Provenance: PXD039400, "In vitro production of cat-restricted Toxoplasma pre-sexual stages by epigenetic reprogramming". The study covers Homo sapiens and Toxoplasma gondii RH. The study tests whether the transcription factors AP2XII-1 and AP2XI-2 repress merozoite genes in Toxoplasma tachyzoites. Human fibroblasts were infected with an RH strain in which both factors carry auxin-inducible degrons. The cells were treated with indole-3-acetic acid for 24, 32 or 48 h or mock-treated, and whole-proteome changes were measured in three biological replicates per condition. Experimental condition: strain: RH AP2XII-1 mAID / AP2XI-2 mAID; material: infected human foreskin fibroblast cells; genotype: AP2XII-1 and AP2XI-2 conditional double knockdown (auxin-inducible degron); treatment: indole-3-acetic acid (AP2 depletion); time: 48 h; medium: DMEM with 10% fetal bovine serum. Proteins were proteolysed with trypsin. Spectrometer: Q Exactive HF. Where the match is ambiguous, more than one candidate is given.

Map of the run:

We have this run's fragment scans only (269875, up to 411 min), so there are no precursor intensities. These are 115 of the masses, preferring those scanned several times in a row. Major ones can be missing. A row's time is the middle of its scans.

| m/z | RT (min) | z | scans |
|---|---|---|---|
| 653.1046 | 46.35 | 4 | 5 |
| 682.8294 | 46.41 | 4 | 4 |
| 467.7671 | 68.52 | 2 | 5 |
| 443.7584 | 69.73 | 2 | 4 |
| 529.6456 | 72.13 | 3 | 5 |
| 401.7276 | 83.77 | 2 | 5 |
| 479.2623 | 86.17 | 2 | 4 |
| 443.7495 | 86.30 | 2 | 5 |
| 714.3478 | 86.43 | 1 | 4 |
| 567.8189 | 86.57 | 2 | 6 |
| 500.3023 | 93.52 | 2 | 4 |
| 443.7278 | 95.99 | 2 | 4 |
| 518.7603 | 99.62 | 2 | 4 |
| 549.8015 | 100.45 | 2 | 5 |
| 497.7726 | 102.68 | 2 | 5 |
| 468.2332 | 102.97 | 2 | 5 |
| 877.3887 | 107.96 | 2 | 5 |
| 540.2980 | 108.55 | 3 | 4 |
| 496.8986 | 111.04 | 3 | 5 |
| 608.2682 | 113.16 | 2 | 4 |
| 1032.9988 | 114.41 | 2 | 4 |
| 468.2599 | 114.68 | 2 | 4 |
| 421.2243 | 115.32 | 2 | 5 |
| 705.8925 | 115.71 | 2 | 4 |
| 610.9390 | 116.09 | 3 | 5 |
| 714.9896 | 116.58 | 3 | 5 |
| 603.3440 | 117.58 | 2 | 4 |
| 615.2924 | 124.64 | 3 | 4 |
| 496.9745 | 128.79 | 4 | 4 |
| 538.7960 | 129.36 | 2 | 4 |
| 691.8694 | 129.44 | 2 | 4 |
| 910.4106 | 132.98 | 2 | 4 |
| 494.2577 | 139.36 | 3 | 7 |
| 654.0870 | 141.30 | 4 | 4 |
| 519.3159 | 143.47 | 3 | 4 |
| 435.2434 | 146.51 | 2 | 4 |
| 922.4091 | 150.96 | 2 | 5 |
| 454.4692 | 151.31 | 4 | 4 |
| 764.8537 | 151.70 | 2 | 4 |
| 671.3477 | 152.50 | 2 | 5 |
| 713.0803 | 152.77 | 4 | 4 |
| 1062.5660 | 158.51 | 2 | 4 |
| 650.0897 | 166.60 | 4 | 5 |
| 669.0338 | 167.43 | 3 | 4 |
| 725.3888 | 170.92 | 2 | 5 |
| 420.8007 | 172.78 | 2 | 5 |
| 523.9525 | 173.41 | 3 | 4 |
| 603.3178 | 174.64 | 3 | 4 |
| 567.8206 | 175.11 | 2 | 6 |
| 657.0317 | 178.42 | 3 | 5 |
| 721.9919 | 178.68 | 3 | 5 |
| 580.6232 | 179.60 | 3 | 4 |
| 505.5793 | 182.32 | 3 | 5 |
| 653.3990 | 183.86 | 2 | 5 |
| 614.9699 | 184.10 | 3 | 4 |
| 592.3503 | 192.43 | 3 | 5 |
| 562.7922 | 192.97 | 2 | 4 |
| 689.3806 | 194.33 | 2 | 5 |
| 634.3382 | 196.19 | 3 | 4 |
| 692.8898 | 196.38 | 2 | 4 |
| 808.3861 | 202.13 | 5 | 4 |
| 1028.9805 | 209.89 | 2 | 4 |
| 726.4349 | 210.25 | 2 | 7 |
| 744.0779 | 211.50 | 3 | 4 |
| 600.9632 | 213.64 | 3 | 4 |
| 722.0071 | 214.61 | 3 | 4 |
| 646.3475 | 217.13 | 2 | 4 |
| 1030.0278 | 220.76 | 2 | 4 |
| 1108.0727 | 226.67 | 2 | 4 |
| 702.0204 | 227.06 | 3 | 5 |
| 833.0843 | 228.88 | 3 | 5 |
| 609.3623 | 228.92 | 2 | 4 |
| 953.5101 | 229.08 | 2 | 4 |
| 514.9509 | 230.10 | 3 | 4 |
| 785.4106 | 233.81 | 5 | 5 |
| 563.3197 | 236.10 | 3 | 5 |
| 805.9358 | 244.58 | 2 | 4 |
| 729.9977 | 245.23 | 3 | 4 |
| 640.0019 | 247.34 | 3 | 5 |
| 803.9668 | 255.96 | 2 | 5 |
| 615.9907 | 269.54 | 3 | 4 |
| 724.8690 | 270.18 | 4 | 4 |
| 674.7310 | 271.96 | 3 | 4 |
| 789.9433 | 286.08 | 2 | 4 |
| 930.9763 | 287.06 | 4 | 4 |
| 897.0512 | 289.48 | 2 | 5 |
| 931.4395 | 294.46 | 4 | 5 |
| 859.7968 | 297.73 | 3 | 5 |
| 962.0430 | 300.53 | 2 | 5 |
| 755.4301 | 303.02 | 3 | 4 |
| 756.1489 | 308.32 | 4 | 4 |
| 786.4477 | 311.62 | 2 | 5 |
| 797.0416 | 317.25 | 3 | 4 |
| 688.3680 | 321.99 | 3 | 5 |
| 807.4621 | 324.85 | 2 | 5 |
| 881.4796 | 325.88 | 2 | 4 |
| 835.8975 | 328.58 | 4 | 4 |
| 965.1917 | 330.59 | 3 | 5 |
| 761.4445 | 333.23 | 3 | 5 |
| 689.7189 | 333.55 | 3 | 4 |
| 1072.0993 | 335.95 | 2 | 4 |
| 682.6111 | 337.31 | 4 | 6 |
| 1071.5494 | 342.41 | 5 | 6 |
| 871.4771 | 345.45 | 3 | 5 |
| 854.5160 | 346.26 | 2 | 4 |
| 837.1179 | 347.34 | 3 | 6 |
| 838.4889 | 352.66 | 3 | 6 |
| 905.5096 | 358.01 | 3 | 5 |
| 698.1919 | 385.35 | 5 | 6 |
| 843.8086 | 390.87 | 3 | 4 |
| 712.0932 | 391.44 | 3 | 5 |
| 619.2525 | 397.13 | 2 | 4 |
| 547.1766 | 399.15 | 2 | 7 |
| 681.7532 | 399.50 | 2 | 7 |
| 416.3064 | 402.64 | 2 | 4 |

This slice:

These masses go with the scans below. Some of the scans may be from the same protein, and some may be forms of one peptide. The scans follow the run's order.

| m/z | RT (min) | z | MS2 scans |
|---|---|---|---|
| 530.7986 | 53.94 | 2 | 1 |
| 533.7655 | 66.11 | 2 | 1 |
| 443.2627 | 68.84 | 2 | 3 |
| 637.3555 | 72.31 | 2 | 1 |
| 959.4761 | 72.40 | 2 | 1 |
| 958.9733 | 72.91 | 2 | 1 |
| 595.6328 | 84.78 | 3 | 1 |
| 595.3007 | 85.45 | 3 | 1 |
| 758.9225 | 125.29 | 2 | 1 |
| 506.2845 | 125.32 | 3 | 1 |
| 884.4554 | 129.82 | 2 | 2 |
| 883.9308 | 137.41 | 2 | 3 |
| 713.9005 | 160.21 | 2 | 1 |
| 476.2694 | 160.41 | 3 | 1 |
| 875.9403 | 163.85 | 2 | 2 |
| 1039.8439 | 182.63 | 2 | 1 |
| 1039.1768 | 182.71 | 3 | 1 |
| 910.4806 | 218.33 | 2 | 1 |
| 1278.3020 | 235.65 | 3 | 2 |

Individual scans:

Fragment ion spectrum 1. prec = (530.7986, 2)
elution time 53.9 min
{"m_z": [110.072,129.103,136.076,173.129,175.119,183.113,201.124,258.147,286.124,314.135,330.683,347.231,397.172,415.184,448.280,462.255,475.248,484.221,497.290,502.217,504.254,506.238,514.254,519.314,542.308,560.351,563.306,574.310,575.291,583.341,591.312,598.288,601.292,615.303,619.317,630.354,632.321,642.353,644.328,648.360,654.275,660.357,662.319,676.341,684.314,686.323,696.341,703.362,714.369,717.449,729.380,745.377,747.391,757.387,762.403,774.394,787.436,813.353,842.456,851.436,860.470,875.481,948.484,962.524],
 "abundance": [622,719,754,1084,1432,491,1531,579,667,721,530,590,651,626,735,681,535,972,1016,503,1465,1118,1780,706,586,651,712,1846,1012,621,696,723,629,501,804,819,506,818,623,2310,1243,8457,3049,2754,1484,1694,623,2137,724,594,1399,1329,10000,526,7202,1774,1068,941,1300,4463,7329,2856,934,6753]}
Matched peaks: 129.103 -> y1-H2O; 173.129 -> a2; 183.113 -> b2-H2O; 201.124 -> b2; 314.135 -> int(PTD); 330.683 -> y6++; 347.231 -> y3; 415.184 -> int(PTDT); 462.255 -> y4; 514.254 -> int(PTDTV); 563.306 -> y5; 642.353 -> y6-H2O; 660.357 -> y6; 714.369 -> b7; 729.380 -> y7-H2O; 747.391 -> y7; 842.456 -> y8-H2O; 860.470 -> y8
Interpretation: VTLSPTDTVK
Assignment confidence: confident, 99%
Protein: a variant or close relative of SAG-related sequence SRS59B (TGRH88_064830, A0A7J6JVU8, Toxoplasma gondii)
Probable second peptide in the scan: HQAFEAELSANQSR (3+), giving 175.119 -> y1; 504.254 -> y4; 575.291 -> y5; 662.319 -> y6; 684.314 -> b6; 813.353 -> b7

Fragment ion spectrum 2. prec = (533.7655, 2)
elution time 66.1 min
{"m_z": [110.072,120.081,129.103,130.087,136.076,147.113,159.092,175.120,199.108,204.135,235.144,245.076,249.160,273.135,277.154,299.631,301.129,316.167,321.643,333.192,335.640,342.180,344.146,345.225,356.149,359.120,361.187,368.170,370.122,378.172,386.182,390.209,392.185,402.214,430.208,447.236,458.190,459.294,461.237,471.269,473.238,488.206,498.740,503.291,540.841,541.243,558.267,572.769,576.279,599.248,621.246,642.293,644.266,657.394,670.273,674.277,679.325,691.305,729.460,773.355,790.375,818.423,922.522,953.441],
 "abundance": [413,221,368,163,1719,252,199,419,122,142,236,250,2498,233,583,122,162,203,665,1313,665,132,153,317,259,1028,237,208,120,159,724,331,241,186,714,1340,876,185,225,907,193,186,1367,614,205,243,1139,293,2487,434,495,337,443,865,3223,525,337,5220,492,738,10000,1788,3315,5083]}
Matched peaks: 129.103 -> y1-H2O; 130.087 -> y1-NH3; 136.076 -> Imm-Y; 147.113 -> y1; 159.092 -> Imm-W; 245.076 -> int(DE); 249.160 -> a2; 273.135 -> int(NW-CO); 277.154 -> b2; 301.129 -> int(NW); 316.167 -> y2-NH3; 333.192 -> y2; 344.146 -> int(VDE); 359.120 -> int(DEN); 430.208 -> y3-NH3; 447.236 -> y3; 458.190 -> int(VDEN); 473.238 -> b4-H2O; 558.267 -> y4-H2O; 576.279 -> y4; 674.277 -> y5-NH3; 691.305 -> y5; 773.355 -> y6-NH3; 790.375 -> y6; 953.441 -> y7
Interpretation: IYVDENWK
Assignment confidence: confident, 99%
Protein: SAG-related sequence SRS59B (TGRH88_064830, A0A7J6JVU8, Toxoplasma gondii)

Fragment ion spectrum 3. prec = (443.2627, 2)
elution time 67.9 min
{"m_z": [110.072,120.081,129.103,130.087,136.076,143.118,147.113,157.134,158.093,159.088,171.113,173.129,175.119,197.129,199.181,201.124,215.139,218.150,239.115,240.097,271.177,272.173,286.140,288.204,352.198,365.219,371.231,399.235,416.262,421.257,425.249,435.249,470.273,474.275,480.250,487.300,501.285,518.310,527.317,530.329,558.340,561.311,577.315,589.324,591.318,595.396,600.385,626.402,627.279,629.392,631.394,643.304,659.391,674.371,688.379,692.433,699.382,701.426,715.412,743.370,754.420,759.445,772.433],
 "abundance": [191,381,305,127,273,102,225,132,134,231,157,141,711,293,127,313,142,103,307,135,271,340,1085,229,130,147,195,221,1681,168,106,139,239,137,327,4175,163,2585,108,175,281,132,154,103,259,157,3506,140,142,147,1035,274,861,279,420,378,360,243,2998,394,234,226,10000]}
Matched peaks: 143.118 -> a2; 158.093 -> y1-NH3; 171.113 -> b2; 175.119 -> y1; 271.177 -> y2-NH3; 286.140 -> b3; 288.204 -> y2; 399.235 -> y4-NH3; 416.262 -> y4; 470.273 -> y5-NH3; 487.300 -> y5; 600.385 -> y6; 715.412 -> y7; 754.420 -> y8-H2O; 772.433 -> y8
Interpretation: IGDIAGALR
Assignment confidence: possible, 50%
Competing matches: LGDLAGALR, possible, 50%
Mass alone cannot separate the I and L versions.
Protein: SAG-related sequence SRS59B (TGRH88_064830, A0A7J6JVU8, Toxoplasma gondii)

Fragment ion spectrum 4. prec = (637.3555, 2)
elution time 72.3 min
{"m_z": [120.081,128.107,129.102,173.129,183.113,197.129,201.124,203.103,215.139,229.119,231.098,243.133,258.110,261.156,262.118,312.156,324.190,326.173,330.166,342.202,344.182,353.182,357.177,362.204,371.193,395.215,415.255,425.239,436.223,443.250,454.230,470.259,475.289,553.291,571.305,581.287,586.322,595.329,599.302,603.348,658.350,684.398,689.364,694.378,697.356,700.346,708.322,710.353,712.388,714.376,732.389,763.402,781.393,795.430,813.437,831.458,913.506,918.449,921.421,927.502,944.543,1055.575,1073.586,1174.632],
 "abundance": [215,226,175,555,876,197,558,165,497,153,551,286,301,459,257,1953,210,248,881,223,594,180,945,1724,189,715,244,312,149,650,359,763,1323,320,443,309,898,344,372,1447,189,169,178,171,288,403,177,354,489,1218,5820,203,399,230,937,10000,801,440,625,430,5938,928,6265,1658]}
Matched peaks: 129.102 -> y1-H2O; 173.129 -> a2; 183.113 -> b2-H2O; 197.129 -> int(IT-H2O); 201.124 -> b2; 203.103 -> int(TE-CO); 215.139 -> int(IT); 229.119 -> int(VE); 231.098 -> int(TE); 243.133 -> int(EI); 258.110 -> int(EQ); 261.156 -> y2; 312.156 -> b3-H2O; 324.190 -> int(EIV-H2O); 326.173 -> int(TEI-H2O); 330.166 -> b3; 342.202 -> int(EIV); 344.182 -> int(TEI); 353.182 -> int(EQI-H2O); 357.177 -> int(VEQ); 362.204 -> y3; 371.193 -> int(EQI); 415.255 -> a4; 425.239 -> b4-H2O; 443.250 -> b4; 470.259 -> int(IVEQ); 475.289 -> y4; 586.322 -> y5-NH3; 603.348 -> y5; 714.376 -> y6-H2O; 732.389 -> y6; 831.458 -> y7; 944.543 -> y8; 1055.575 -> y9-H2O; 1073.586 -> y9; 1174.632 -> y10
Interpretation: VTEIVEQITNK
Assignment confidence: confident, 99%
Protein: SAG-related sequence SRS59B (TGRH88_064830, A0A7J6JVU8, Toxoplasma gondii)

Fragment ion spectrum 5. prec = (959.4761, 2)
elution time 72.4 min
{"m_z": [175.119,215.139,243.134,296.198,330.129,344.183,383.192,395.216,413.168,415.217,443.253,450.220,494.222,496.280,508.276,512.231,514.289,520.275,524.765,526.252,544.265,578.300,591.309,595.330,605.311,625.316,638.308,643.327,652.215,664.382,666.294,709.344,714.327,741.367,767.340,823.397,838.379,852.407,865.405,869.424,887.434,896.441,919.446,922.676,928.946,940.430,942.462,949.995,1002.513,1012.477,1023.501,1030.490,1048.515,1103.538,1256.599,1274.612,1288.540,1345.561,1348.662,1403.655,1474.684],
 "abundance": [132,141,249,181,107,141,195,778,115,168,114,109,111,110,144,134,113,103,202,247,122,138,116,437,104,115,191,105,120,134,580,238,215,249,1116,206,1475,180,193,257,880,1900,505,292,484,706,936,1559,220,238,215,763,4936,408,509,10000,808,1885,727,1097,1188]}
Matched peaks: 215.139 -> int(TI); 243.134 -> int(IE); 296.198 -> b3-H2O; 330.129 -> int(EAE); 344.183 -> int(TIE); 415.217 -> int(TIEA); 443.253 -> b4; 450.220 -> y4; 496.280 -> b5-H2O; 508.276 -> int(PEPLA); 514.289 -> b5; 524.765 -> y10++; 625.316 -> b6-H2O; 643.327 -> b6; 666.294 -> y6; 767.340 -> y7; 838.379 -> y8; 869.424 -> b8; 1048.515 -> y10; 1256.599 -> y12-H2O; 1274.612 -> y12; 1403.655 -> y13; 1474.684 -> y14
Interpretation: VTIEAEPEPLATTDDSTK at M+1
Assignment confidence: probable, 90%
Protein: SAG-related sequence SRS59B (TGRH88_064830, A0A7J6JVU8, Toxoplasma gondii)

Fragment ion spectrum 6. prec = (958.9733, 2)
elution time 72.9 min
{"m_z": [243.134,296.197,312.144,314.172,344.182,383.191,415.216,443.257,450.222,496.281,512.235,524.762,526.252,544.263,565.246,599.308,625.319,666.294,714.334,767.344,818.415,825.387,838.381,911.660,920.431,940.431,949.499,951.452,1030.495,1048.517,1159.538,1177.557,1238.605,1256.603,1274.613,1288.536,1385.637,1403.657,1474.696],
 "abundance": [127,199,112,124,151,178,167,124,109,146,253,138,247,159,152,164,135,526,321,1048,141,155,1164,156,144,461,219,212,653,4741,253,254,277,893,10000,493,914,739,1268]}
Matched peaks: 243.134 -> int(IE); 296.197 -> b3-H2O; 314.172 -> int(IEA); 344.182 -> int(TIE); 450.222 -> y4; 496.281 -> b5-H2O; 524.762 -> y10++; 565.246 -> y5; 599.308 -> int(PLATTD); 625.319 -> b6-H2O; 666.294 -> y6; 767.344 -> y7; 838.381 -> y8; 1048.517 -> y10; 1159.538 -> y11-H2O; 1177.557 -> y11; 1256.603 -> y12-H2O; 1274.613 -> y12; 1385.637 -> y13-H2O; 1403.657 -> y13; 1474.696 -> y14
Interpretation: VTIEAEPEPLATTDDSTK
Assignment confidence: confident, 99%
Protein: SAG-related sequence SRS59B (TGRH88_064830, A0A7J6JVU8, Toxoplasma gondii)

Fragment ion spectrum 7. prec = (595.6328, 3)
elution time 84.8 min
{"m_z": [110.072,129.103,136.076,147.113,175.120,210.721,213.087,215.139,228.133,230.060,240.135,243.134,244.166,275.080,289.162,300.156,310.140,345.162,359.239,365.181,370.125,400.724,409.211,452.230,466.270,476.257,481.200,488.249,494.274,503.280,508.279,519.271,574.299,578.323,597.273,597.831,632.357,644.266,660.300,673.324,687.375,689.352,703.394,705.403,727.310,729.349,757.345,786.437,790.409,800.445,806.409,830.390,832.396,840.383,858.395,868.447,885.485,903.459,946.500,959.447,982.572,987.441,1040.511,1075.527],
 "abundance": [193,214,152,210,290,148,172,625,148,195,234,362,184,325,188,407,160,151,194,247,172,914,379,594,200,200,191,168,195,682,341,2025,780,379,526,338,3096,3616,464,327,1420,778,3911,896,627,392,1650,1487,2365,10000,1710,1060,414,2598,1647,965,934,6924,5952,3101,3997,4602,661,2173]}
Matched peaks: 110.072 -> Imm-H; 129.103 -> y1-H2O; 147.113 -> y1; 244.166 -> y2; 275.080 -> b2; 452.230 -> y9++; 806.409 -> y8; 903.459 -> y9; 1040.511 -> y10; 1075.527 -> b10
Interpretation: C(+57.02)NLGTVVHPPFSSGSPK at M+1
Assignment confidence: likely, 65%
Competing matches: another sequence or form, unlikely, 35%
Protein: a variant or close relative of SAG-related sequence SRS59B (TGRH88_064830, A0A7J6JVU8, Toxoplasma gondii), if the peptide is right

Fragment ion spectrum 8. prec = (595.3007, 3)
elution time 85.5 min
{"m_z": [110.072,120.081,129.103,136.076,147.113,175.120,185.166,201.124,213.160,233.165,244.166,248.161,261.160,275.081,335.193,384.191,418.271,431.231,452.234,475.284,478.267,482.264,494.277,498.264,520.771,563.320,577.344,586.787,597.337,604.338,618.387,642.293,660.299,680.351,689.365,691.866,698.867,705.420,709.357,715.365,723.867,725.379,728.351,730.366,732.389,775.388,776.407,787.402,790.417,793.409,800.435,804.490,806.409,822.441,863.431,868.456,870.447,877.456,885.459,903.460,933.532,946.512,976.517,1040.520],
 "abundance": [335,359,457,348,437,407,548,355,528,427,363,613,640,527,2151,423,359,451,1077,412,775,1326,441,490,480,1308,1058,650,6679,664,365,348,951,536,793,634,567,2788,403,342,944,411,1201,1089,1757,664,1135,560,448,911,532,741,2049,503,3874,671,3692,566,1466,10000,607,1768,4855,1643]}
Matched peaks: 110.072 -> Imm-H; 120.081 -> Imm-F; 129.103 -> y1-H2O; 147.113 -> y1; 244.166 -> y2; 275.081 -> b2; 452.234 -> y9++; 698.867 -> y14++; 709.357 -> y7; 806.409 -> y8; 903.460 -> y9; 1040.520 -> y10
Interpretation: C(+57.02)NLGTVVHPPFSSGSPK
Assignment confidence: confident, 99%
Protein: a variant or close relative of SAG-related sequence SRS59B (TGRH88_064830, A0A7J6JVU8, Toxoplasma gondii)

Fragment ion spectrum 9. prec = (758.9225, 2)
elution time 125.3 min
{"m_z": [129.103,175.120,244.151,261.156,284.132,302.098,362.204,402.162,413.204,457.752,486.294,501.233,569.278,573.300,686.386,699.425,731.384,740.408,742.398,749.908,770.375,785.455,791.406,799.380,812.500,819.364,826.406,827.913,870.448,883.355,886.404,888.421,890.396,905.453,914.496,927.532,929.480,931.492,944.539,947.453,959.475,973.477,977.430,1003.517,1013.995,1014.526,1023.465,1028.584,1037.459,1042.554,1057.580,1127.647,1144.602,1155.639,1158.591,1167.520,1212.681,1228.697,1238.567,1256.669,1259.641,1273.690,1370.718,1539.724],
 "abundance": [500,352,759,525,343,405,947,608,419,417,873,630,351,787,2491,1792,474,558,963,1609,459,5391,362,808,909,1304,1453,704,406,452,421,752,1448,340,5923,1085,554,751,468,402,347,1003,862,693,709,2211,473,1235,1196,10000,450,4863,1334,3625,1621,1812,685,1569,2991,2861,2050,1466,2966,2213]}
Compared with scan 4, this peptide measures about 243.13 Da heavier. Shared peaks include that scan's y2, y3 and y8. Shifted by that mass: scan 4's b3 to 573.300 (b5 here), b4 to 686.386 (b6 here).
Matched peaks: 129.103 -> y1-H2O; 261.156 -> y2; 362.204 -> y3; 457.752 -> b8++; 573.300 -> b5; 686.386 -> b6; 785.455 -> b7; 914.496 -> b8; 944.539 -> y8; 1042.554 -> b9; 1127.647 -> a10; 1155.639 -> b10; 1370.718 -> b12
Interpretation: SRVTEIVEQITNK
Assignment confidence: confident, 99%
Protein: SAG-related sequence SRS59B (TGRH88_064830, A0A7J6JVU8, Toxoplasma gondii)

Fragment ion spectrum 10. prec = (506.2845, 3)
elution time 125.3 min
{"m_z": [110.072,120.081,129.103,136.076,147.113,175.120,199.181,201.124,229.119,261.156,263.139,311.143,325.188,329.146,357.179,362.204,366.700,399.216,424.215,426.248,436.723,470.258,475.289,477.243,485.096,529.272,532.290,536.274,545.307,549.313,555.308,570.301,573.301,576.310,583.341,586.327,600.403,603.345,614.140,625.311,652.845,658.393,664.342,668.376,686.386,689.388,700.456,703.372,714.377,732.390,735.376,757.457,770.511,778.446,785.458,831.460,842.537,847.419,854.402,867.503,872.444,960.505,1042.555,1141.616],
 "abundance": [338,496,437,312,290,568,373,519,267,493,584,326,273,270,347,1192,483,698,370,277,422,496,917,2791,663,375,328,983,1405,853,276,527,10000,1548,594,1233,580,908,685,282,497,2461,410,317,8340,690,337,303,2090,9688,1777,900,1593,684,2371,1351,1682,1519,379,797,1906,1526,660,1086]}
The same neutral mass as scan 9, in a different charge state and at about the same time. Recurring here: that scan's b5, b6, b7, b9, y2 and y3.
Matched peaks: 129.103 -> y1-H2O; 147.113 -> y1; 201.124 -> int(VT); 229.119 -> int(VE); 261.156 -> y2; 357.179 -> int(VEQ); 362.204 -> y3; 366.700 -> y6++; 426.248 -> b4-H2O; 475.289 -> y4; 545.307 -> a5; 573.301 -> b5; 586.327 -> y5-NH3; 603.345 -> y5; 658.393 -> a6; 668.376 -> b6-H2O; 686.386 -> b6; 714.377 -> y6-H2O; 732.390 -> y6; 757.457 -> a7; 785.458 -> b7; 831.460 -> y7; 1042.555 -> b9
Interpretation: SRVTEIVEQITNK
Assignment confidence: confident, 99%
Protein: SAG-related sequence SRS59B (TGRH88_064830, A0A7J6JVU8, Toxoplasma gondii)

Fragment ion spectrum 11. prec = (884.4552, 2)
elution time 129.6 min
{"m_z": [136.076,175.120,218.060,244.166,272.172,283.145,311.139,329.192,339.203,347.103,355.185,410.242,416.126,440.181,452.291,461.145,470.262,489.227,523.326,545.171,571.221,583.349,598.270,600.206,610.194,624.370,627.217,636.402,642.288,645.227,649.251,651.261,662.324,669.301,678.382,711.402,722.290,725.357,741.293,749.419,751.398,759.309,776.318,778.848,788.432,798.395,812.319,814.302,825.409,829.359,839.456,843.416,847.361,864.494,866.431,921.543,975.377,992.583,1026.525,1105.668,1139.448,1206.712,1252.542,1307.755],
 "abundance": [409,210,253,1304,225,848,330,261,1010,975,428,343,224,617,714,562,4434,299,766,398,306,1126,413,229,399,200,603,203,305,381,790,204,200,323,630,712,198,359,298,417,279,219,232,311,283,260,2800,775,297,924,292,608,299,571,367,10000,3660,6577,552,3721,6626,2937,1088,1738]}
Matched peaks: 218.060 -> b2; 244.166 -> y2; 339.203 -> int(PLQ); 347.103 -> b3; 410.242 -> int(APLQ); 452.291 -> int(PLQI); 461.145 -> b4; 470.262 -> y4; 545.171 -> b5-NH3; 583.349 -> y5; 645.227 -> b6-H2O; 678.382 -> int(PLQIPE); 711.402 -> y6; 759.309 -> b7-NH3; 776.318 -> b7; 829.359 -> b8-H2O; 847.361 -> b8; 921.543 -> y8; 992.583 -> y9; 1105.668 -> y10; 1206.712 -> y11; 1307.755 -> y12
Interpretation: C(+57.02)GENTTLAPLQIPEPK
Assignment confidence: confident, 99%
Protein: SAG-related sequence SRS59B (TGRH88_064830, A0A7J6JVU8, Toxoplasma gondii)

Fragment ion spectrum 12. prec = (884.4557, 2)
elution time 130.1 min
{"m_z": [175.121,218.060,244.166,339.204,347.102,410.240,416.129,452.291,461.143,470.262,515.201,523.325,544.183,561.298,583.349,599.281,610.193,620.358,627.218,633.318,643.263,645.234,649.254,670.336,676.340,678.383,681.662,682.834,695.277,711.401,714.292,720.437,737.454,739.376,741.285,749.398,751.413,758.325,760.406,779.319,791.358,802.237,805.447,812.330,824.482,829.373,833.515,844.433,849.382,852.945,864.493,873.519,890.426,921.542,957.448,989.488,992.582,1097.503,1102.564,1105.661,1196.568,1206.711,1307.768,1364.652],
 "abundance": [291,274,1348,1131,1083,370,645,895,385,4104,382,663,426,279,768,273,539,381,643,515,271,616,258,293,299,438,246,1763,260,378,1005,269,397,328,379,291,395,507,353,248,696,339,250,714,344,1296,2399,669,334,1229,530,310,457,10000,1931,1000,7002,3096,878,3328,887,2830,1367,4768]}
The same precursor as scan 11. The peaks in common include scan 11's y4, y5, y6, y8, y9, y10, y11 and y12.
Matched peaks: 218.060 -> b2; 244.166 -> y2; 339.204 -> int(PLQ); 347.102 -> b3; 410.240 -> int(APLQ); 452.291 -> int(PLQI); 461.143 -> b4; 470.262 -> y4; 544.183 -> b5-H2O; 583.349 -> y5; 645.234 -> b6-H2O; 678.383 -> int(PLQIPE); 711.401 -> y6; 758.325 -> b7-H2O; 824.482 -> y7; 921.542 -> y8; 992.582 -> y9; 1105.661 -> y10; 1206.711 -> y11; 1307.768 -> y12
Interpretation: C(+57.02)GENTTLAPLQIPEPK
Assignment confidence: confident, 99%
Protein: SAG-related sequence SRS59B (TGRH88_064830, A0A7J6JVU8, Toxoplasma gondii)

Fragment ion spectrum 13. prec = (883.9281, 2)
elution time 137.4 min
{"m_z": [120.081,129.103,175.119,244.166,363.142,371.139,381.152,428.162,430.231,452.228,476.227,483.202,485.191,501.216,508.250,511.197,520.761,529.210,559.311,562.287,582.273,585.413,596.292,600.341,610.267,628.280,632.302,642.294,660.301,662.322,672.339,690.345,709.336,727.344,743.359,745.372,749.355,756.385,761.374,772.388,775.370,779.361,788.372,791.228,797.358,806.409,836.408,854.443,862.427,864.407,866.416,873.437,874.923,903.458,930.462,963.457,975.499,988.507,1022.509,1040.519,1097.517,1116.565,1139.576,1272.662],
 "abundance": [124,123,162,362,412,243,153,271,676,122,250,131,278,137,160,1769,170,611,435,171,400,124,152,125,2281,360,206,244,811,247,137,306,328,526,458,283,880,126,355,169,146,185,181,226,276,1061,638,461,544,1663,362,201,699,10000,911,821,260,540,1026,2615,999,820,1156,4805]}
Relative to scan 8, this peptide measures about 17.04 Da lighter. Shared peaks include that scan's y2, y8, y9, y9++ and y10.
Matched peaks: 120.081 -> Imm-F; 129.103 -> y1-H2O; 244.166 -> y2; 371.139 -> b3; 428.162 -> b4; 452.228 -> y9++; 501.216 -> a5; 511.197 -> b5-H2O; 520.761 -> y10++; 529.210 -> b5; 562.287 -> y6; 610.267 -> b6-H2O; 628.280 -> b6; 690.345 -> y14-NH3++; 709.336 -> b7-H2O; 727.344 -> b7; 806.409 -> y8; 836.408 -> a8; 864.407 -> b8; 874.923 -> p-H2O++; 903.458 -> y9; 1022.509 -> y10-H2O; 1040.519 -> y10; 1139.576 -> y11
Interpretation: C(+57.02)N(-17.03)LGTVVHPPFSSGSPK
Assignment confidence: likely, 70%
Competing matches: another sequence or form, unlikely, 30%
Protein: a variant or close relative of SAG-related sequence SRS59B (TGRH88_064830, A0A7J6JVU8, Toxoplasma gondii), if the peptide is right

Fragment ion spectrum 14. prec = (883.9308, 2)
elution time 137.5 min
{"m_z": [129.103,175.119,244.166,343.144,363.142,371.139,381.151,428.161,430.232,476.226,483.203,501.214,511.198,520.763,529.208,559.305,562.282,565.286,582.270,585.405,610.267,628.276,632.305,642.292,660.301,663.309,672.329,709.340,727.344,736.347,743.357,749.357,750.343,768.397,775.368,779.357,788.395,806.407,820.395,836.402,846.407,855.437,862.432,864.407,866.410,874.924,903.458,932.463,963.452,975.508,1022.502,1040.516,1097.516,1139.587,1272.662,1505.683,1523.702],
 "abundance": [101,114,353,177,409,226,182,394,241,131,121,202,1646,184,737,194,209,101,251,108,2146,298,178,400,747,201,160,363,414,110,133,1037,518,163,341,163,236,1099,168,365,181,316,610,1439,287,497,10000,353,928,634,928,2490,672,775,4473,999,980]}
Relative to scan 8, this peptide measures about 17.03 Da lighter. The peaks in common include scan 8's y2, y8, y9 and y10.
Matched peaks: 129.103 -> y1-H2O; 244.166 -> y2; 343.144 -> a3; 371.139 -> b3; 428.161 -> b4; 501.214 -> a5; 511.198 -> b5-H2O; 520.763 -> y10++; 529.208 -> b5; 562.282 -> y6; 610.267 -> b6-H2O; 628.276 -> b6; 727.344 -> b7; 788.395 -> y8-H2O; 806.407 -> y8; 864.407 -> b8; 874.924 -> p-H2O++; 903.458 -> y9; 1022.502 -> y10-H2O; 1040.516 -> y10; 1139.587 -> y11; 1505.683 -> b15-H2O; 1523.702 -> b15
Interpretation: C(+57.02)N(-17.03)LGTVVHPPFSSGSPK
Assignment confidence: likely, 70%
Competing matches: another sequence or form, unlikely, 30%
Protein: a variant or close relative of SAG-related sequence SRS59B (TGRH88_064830, A0A7J6JVU8, Toxoplasma gondii), if the peptide is right

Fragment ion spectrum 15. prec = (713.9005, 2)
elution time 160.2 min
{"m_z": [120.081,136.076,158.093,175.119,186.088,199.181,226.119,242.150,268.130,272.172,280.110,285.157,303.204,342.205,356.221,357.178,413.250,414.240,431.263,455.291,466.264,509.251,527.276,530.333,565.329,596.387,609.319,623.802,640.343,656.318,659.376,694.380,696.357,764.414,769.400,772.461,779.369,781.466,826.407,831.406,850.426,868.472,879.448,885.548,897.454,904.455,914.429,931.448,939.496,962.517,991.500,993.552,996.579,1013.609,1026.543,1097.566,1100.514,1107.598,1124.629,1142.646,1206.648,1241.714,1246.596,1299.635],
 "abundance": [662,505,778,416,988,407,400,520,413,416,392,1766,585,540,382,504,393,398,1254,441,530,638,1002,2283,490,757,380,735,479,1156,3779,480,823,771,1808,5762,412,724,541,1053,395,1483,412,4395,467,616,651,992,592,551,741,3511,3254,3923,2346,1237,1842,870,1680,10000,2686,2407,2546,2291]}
Matched peaks: 158.093 -> a2; 186.088 -> b2; 242.150 -> int(QL); 268.130 -> b3-NH3; 285.157 -> b3; 303.204 -> y3; 342.205 -> int(LEV); 356.221 -> int(LLE); 357.178 -> int(VEQ); 413.250 -> y4-H2O; 414.240 -> y4-NH3; 431.263 -> y4; 455.291 -> int(LLEV); 530.333 -> y5; 659.376 -> y6; 772.461 -> y7; 885.548 -> y8; 996.579 -> y9-NH3; 1013.609 -> y9; 1124.629 -> y10-H2O; 1142.646 -> y10; 1241.714 -> y11
Interpretation: NAVEQLLEVQGVK
Assignment confidence: confident, 99%
Protein: SAG-related sequence SRS59B (TGRH88_064830, A0A7J6JVU8, Toxoplasma gondii)

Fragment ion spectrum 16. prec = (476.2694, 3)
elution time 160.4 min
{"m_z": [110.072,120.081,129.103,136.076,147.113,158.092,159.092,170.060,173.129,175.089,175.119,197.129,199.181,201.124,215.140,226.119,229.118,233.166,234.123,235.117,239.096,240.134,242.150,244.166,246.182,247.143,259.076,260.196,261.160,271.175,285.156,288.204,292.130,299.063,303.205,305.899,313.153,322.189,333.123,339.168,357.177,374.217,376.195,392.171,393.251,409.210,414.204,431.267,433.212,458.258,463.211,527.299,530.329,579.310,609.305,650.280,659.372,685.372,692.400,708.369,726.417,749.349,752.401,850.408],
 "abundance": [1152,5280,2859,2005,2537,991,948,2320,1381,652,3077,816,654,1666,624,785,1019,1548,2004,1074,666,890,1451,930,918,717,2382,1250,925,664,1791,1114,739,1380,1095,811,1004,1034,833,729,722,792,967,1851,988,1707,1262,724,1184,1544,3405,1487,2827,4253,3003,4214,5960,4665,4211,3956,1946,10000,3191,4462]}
Same neutral mass as scan 15, at another charge and at about the same time. Recurring here: scan 15's b3, y3, y4, y5 and y6.
Matched peaks: 129.103 -> y1-H2O; 147.113 -> y1; 158.092 -> a2; 246.182 -> y2; 285.156 -> b3; 303.205 -> y3; 414.204 -> b4; 431.267 -> y4; 530.329 -> y5; 659.372 -> y6
Interpretation: NAVEQLLEVQGVK
Assignment confidence: probable, 90%
Protein: SAG-related sequence SRS59B (TGRH88_064830, A0A7J6JVU8, Toxoplasma gondii)

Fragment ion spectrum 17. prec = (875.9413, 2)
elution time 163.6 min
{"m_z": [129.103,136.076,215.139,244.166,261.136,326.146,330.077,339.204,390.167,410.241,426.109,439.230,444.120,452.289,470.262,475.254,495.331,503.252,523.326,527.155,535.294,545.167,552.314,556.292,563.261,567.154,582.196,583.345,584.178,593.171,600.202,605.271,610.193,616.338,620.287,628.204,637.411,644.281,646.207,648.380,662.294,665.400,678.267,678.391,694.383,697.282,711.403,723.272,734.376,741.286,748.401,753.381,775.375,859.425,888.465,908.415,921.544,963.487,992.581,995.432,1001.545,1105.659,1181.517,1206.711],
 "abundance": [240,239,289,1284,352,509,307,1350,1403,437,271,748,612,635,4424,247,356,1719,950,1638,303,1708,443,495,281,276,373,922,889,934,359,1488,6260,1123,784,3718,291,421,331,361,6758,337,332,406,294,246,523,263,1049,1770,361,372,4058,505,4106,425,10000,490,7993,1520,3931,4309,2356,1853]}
Relative to scan 11, the neutral mass is about 17.03 Da lighter. Shared peaks include that scan's y2, y4, y5, y6, y8, y9, y10 and y11. Shifted by that mass: that scan's b3 to 330.077, b4 to 444.120.
Matched peaks: 129.103 -> y1-H2O; 215.139 -> int(TL); 244.166 -> y2; 330.077 -> b3; 339.204 -> int(PLQ); 410.241 -> int(APLQ); 426.109 -> b4-H2O; 444.120 -> b4; 452.289 -> int(PLQI); 470.262 -> y4; 527.155 -> b5-H2O; 545.167 -> b5; 583.345 -> y5; 628.204 -> b6-H2O; 694.383 -> y6-NH3; 711.403 -> y6; 741.286 -> b7-H2O; 921.544 -> y8; 992.581 -> y9; 1105.659 -> y10; 1206.711 -> y11
Interpretation: C(+39.99)GENTTLAPLQIPEPK
Assignment confidence: likely, 70%
Competing matches: another sequence or form, unlikely, 30%
Protein: SAG-related sequence SRS59B (TGRH88_064830, A0A7J6JVU8, Toxoplasma gondii), if the peptide is right

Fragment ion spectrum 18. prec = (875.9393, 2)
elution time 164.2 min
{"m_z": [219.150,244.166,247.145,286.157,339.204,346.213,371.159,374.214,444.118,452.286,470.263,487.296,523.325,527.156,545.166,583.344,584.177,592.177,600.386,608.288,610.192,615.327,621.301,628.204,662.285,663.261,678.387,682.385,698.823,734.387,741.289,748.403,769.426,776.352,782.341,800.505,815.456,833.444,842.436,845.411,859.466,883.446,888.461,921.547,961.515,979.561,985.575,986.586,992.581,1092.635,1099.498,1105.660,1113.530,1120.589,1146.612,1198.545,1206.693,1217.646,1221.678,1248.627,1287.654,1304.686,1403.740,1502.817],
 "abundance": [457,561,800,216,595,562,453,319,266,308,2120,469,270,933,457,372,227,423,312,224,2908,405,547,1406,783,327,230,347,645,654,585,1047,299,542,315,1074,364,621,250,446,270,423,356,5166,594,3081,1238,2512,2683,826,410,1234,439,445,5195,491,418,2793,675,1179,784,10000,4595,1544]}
Compared with scan 11, this peptide measures about 17.03 Da lighter. Shared peaks include scan 11's y2, y4, y5, y8, y9 and y10. Moved by the same mass: that scan's b4 to 444.118.
Matched peaks: 244.166 -> y2; 339.204 -> int(PLQ); 444.118 -> b4; 452.286 -> int(PLQI); 470.263 -> y4; 527.156 -> b5-H2O; 545.166 -> b5; 583.344 -> y5; 628.204 -> b6-H2O; 741.289 -> b7-H2O; 921.547 -> y8; 992.581 -> y9; 1105.660 -> y10
Interpretation: C(+39.99)GENTTLAPLQIPEPK
Assignment confidence: likely, 70%
Competing matches: another sequence or form, unlikely, 30%
Protein: SAG-related sequence SRS59B (TGRH88_064830, A0A7J6JVU8, Toxoplasma gondii), if the peptide is right

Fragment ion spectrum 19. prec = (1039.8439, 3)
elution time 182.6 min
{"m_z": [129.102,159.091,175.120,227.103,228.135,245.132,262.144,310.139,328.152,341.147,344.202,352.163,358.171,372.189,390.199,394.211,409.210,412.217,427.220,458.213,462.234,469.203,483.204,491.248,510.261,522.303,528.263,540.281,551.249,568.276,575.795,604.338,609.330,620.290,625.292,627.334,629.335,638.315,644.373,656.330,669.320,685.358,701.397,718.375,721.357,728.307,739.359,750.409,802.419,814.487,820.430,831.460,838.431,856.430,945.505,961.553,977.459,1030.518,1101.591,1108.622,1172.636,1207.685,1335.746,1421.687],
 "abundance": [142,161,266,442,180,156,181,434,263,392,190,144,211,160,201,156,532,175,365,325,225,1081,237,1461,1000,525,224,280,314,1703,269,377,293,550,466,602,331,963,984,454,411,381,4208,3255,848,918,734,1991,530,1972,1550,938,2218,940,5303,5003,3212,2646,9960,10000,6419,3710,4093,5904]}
Matched peaks: 129.102 -> y1-H2O; 159.091 -> Imm-W; 228.135 -> int(AGV); 262.144 -> y2; 310.139 -> int(PET-H2O); 328.152 -> int(PET); 341.147 -> int(PEN); 372.189 -> y3-H2O; 390.199 -> y3; 427.220 -> int(PETV); 469.203 -> int(PENQ); 491.248 -> y4; 568.276 -> int(PENQV); 604.338 -> y5; 627.334 -> int(PETVTV); 638.315 -> b7-H2O; 656.330 -> b7; 718.375 -> y6; 728.307 -> int(PENQVC(+57.02)); 739.359 -> b8-H2O; 831.460 -> y7; 838.431 -> b9-H2O; 856.430 -> b9; 945.505 -> y8; 1101.591 -> y10; 1172.636 -> y11
Interpretation: GTAPETVTVPENQVC(+57.02)SSWAGVNINLTQDK at M+2
Assignment confidence: probable, 85%
Competing matches: another sequence or form, unlikely, 15%
Protein: SAG-related sequence SRS59B (TGRH88_064830, A0A7J6JVU8, Toxoplasma gondii)

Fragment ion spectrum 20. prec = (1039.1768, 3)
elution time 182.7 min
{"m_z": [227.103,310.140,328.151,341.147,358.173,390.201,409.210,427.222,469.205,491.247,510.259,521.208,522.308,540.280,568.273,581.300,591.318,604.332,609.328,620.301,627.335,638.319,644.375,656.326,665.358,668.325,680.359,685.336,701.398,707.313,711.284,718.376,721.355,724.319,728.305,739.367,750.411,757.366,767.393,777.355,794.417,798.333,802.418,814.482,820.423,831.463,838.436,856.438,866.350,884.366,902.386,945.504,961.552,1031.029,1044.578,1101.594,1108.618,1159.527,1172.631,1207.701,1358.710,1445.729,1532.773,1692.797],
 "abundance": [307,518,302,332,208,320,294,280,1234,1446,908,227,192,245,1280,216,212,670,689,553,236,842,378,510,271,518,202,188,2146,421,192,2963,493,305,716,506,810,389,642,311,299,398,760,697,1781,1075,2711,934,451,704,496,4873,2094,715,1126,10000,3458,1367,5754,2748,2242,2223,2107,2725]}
Matched peaks: 227.103 -> int(PE); 310.140 -> int(PET-H2O); 328.151 -> int(PET); 341.147 -> int(PEN); 390.201 -> y3; 427.222 -> int(PETV); 469.205 -> int(PENQ); 491.247 -> y4; 568.273 -> int(PENQV); 604.332 -> y5; 627.335 -> int(PETVTV); 638.319 -> b7-H2O; 656.326 -> b7; 718.376 -> y6; 728.305 -> int(PENQVC(+57.02)); 739.367 -> b8-H2O; 831.463 -> y7; 838.436 -> b9-H2O; 856.438 -> b9; 945.504 -> y8; 1044.578 -> y9; 1101.594 -> y10; 1172.631 -> y11; 1358.710 -> y12; 1445.729 -> y13; 1532.773 -> y14; 1692.797 -> y15
Interpretation: GTAPETVTVPENQVC(+57.02)SSWAGVNINLTQDK
Assignment confidence: confident, 99%
Protein: SAG-related sequence SRS59B (TGRH88_064830, A0A7J6JVU8, Toxoplasma gondii)

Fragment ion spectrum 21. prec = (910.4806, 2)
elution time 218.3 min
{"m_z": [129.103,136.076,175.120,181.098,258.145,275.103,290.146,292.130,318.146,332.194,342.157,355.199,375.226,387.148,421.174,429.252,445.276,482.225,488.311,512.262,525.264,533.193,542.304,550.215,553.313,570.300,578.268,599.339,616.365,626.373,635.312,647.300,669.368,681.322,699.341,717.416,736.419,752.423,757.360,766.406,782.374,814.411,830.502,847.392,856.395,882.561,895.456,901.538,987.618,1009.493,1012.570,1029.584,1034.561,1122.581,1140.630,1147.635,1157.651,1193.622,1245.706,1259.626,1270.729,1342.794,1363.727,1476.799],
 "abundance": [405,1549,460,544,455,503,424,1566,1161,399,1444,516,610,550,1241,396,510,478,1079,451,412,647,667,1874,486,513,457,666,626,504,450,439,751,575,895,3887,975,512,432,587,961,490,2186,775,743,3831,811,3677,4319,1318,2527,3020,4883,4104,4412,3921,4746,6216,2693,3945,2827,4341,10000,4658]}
Matched peaks: 129.103 -> y1-H2O; 136.076 -> Imm-Y; 258.145 -> y2-H2O; 275.103 -> b2-NH3; 292.130 -> b2; 375.226 -> y3; 421.174 -> b3; 488.311 -> y4; 533.193 -> b4-NH3; 550.215 -> b4; 599.339 -> y5-NH3; 616.365 -> y5; 717.416 -> y6; 830.502 -> y7; 901.538 -> y8; 1012.570 -> y9-NH3; 1029.584 -> y9; 1140.630 -> y10-NH3; 1157.651 -> y10; 1270.729 -> y11
Interpretation: YQEEIQQAITQLVEK
Assignment confidence: confident, 99%
Protein: SAG-related sequence SRS59B (TGRH88_064830, A0A7J6JVU8, Toxoplasma gondii)

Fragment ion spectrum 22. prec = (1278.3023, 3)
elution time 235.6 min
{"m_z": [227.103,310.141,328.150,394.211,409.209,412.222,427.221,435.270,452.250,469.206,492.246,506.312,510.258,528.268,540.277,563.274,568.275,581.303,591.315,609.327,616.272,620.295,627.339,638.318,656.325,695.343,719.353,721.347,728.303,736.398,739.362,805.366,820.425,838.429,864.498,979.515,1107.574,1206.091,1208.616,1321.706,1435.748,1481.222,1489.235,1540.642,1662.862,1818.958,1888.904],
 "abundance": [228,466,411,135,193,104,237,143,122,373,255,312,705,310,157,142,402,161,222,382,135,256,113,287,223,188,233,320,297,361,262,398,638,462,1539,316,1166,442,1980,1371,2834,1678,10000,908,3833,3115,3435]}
Against scan 20, the neutral mass is about 717.38 Da heavier. The peaks in common include that scan's b7. Shifted by that mass: scan 20's y3 to 1107.574 (y9 here), y4 to 1208.616 (y10 here), y5 to 1321.706 (y11 here), y6 to 1435.748 (y12 here), y8 to 1662.862 (y14 here).
Matched peaks: 227.103 -> int(PE); 310.141 -> int(PET-H2O); 328.150 -> int(PET); 435.270 -> y3; 506.312 -> y4; 528.268 -> int(PETVT); 638.318 -> b7-H2O; 656.325 -> b7; 728.303 -> int(PENQVC(+57.02)); 736.398 -> y6; 739.362 -> b8-H2O; 838.429 -> b9-H2O; 864.498 -> y7; 979.515 -> y8; 1107.574 -> y9; 1208.616 -> y10; 1321.706 -> y11; 1435.748 -> y12; 1489.235 -> y26++; 1662.862 -> y14; 1818.958 -> y16
Interpretation: GTAPETVTVPENQVC(+57.02)SSWAGVNINLTQDKTEALFR
Assignment confidence: probable, 90%
Protein: SAG-related sequence SRS59B (TGRH88_064830, A0A7J6JVU8, Toxoplasma gondii)

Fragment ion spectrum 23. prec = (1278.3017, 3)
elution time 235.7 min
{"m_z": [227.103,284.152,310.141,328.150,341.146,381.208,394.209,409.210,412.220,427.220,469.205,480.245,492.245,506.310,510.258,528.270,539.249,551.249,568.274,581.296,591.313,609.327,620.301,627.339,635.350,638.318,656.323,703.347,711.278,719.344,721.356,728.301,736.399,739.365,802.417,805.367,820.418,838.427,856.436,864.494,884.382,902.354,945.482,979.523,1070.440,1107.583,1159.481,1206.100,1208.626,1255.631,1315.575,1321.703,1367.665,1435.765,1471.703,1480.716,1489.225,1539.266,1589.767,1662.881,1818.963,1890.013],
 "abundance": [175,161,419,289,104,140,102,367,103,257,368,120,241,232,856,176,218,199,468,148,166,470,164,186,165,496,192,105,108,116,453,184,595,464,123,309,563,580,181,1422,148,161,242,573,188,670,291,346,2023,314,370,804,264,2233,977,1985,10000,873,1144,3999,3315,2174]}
The same precursor as scan 22 and at about the same time. Shared peaks include scan 22's y8, y9, y10, y11, y12, y14, y16 and y26++.
Matched peaks: 227.103 -> int(PE); 310.141 -> int(PET-H2O); 328.150 -> int(PET); 341.146 -> int(PEN); 427.220 -> int(PETV); 469.205 -> int(PENQ); 506.310 -> y4; 528.270 -> int(PETVT); 539.249 -> b6-H2O; 568.274 -> int(PENQV); 627.339 -> int(PETVTV); 635.350 -> y5; 638.318 -> b7-H2O; 656.323 -> b7; 728.301 -> int(PENQVC(+57.02)); 736.399 -> y6; 739.365 -> b8-H2O; 838.427 -> b9-H2O; 856.436 -> b9; 864.494 -> y7; 979.523 -> y8; 1107.583 -> y9; 1208.626 -> y10; 1321.703 -> y11; 1367.665 -> y24-NH3++; 1435.765 -> y12; 1480.716 -> y26-NH3++; 1489.225 -> y26++; 1662.881 -> y14; 1818.963 -> y16; 1890.013 -> y17
Interpretation: GTAPETVTVPENQVC(+57.02)SSWAGVNINLTQDKTEALFR
Assignment confidence: probable, 90%
Protein: SAG-related sequence SRS59B (TGRH88_064830, A0A7J6JVU8, Toxoplasma gondii)

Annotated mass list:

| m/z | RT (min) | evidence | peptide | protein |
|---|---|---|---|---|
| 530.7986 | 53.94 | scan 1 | VTLSPTDTVK | a variant or close relative of SAG-related sequence SRS59B (A0A7J6JVU8) |
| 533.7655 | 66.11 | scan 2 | IYVDENWK | SAG-related sequence SRS59B (A0A7J6JVU8) |
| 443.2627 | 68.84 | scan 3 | IGDIAGALR (I or L uncertain) | SAG-related sequence SRS59B (A0A7J6JVU8) |
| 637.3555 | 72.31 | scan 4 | VTEIVEQITNK | SAG-related sequence SRS59B (A0A7J6JVU8) |
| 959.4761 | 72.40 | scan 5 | VTIEAEPEPLATTDDSTK at M+1 | SAG-related sequence SRS59B (A0A7J6JVU8) |
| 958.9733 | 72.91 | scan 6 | VTIEAEPEPLATTDDSTK | SAG-related sequence SRS59B (A0A7J6JVU8) |
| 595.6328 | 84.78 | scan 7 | C(+57.02)NLGTVVHPPFSSGSPK at M+1 (uncertain) | a variant or close relative of SAG-related sequence SRS59B (A0A7J6JVU8), if the peptide is right |
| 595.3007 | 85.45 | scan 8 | C(+57.02)NLGTVVHPPFSSGSPK | a variant or close relative of SAG-related sequence SRS59B (A0A7J6JVU8) |
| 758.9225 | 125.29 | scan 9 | SRVTEIVEQITNK | SAG-related sequence SRS59B (A0A7J6JVU8) |
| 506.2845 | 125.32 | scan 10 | SRVTEIVEQITNK | SAG-related sequence SRS59B (A0A7J6JVU8) |
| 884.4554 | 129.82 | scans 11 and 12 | C(+57.02)GENTTLAPLQIPEPK | SAG-related sequence SRS59B (A0A7J6JVU8) |
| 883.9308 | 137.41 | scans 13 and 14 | C(+57.02)N(-17.03)LGTVVHPPFSSGSPK (uncertain) | a variant or close relative of SAG-related sequence SRS59B (A0A7J6JVU8), if the peptide is right |
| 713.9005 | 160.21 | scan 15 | NAVEQLLEVQGVK | SAG-related sequence SRS59B (A0A7J6JVU8) |
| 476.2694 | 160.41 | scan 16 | NAVEQLLEVQGVK | SAG-related sequence SRS59B (A0A7J6JVU8) |
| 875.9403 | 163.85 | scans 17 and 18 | C(+39.99)GENTTLAPLQIPEPK (uncertain) | SAG-related sequence SRS59B (A0A7J6JVU8), if the peptide is right |
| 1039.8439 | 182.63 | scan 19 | GTAPETVTVPENQVC(+57.02)SSWAGVNINLTQDK at M+2 | SAG-related sequence SRS59B (A0A7J6JVU8) |
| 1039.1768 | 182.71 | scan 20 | GTAPETVTVPENQVC(+57.02)SSWAGVNINLTQDK | SAG-related sequence SRS59B (A0A7J6JVU8) |
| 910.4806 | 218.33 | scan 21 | YQEEIQQAITQLVEK | SAG-related sequence SRS59B (A0A7J6JVU8) |
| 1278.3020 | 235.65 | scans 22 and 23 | GTAPETVTVPENQVC(+57.02)SSWAGVNINLTQDKTEALFR | SAG-related sequence SRS59B (A0A7J6JVU8) |

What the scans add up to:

- Scans 1, 2, 3, 4, 5, 6, 8, 9, 10, 11, 12, 15, 16, 19, 20, 21, 22 and 23: 12 peptides of SAG-related sequence SRS59B (TGRH88_064830, A0A7J6JVU8, Toxoplasma gondii) or of its close relatives. Scans 7, 13, 14, 17 and 18 may belong here too.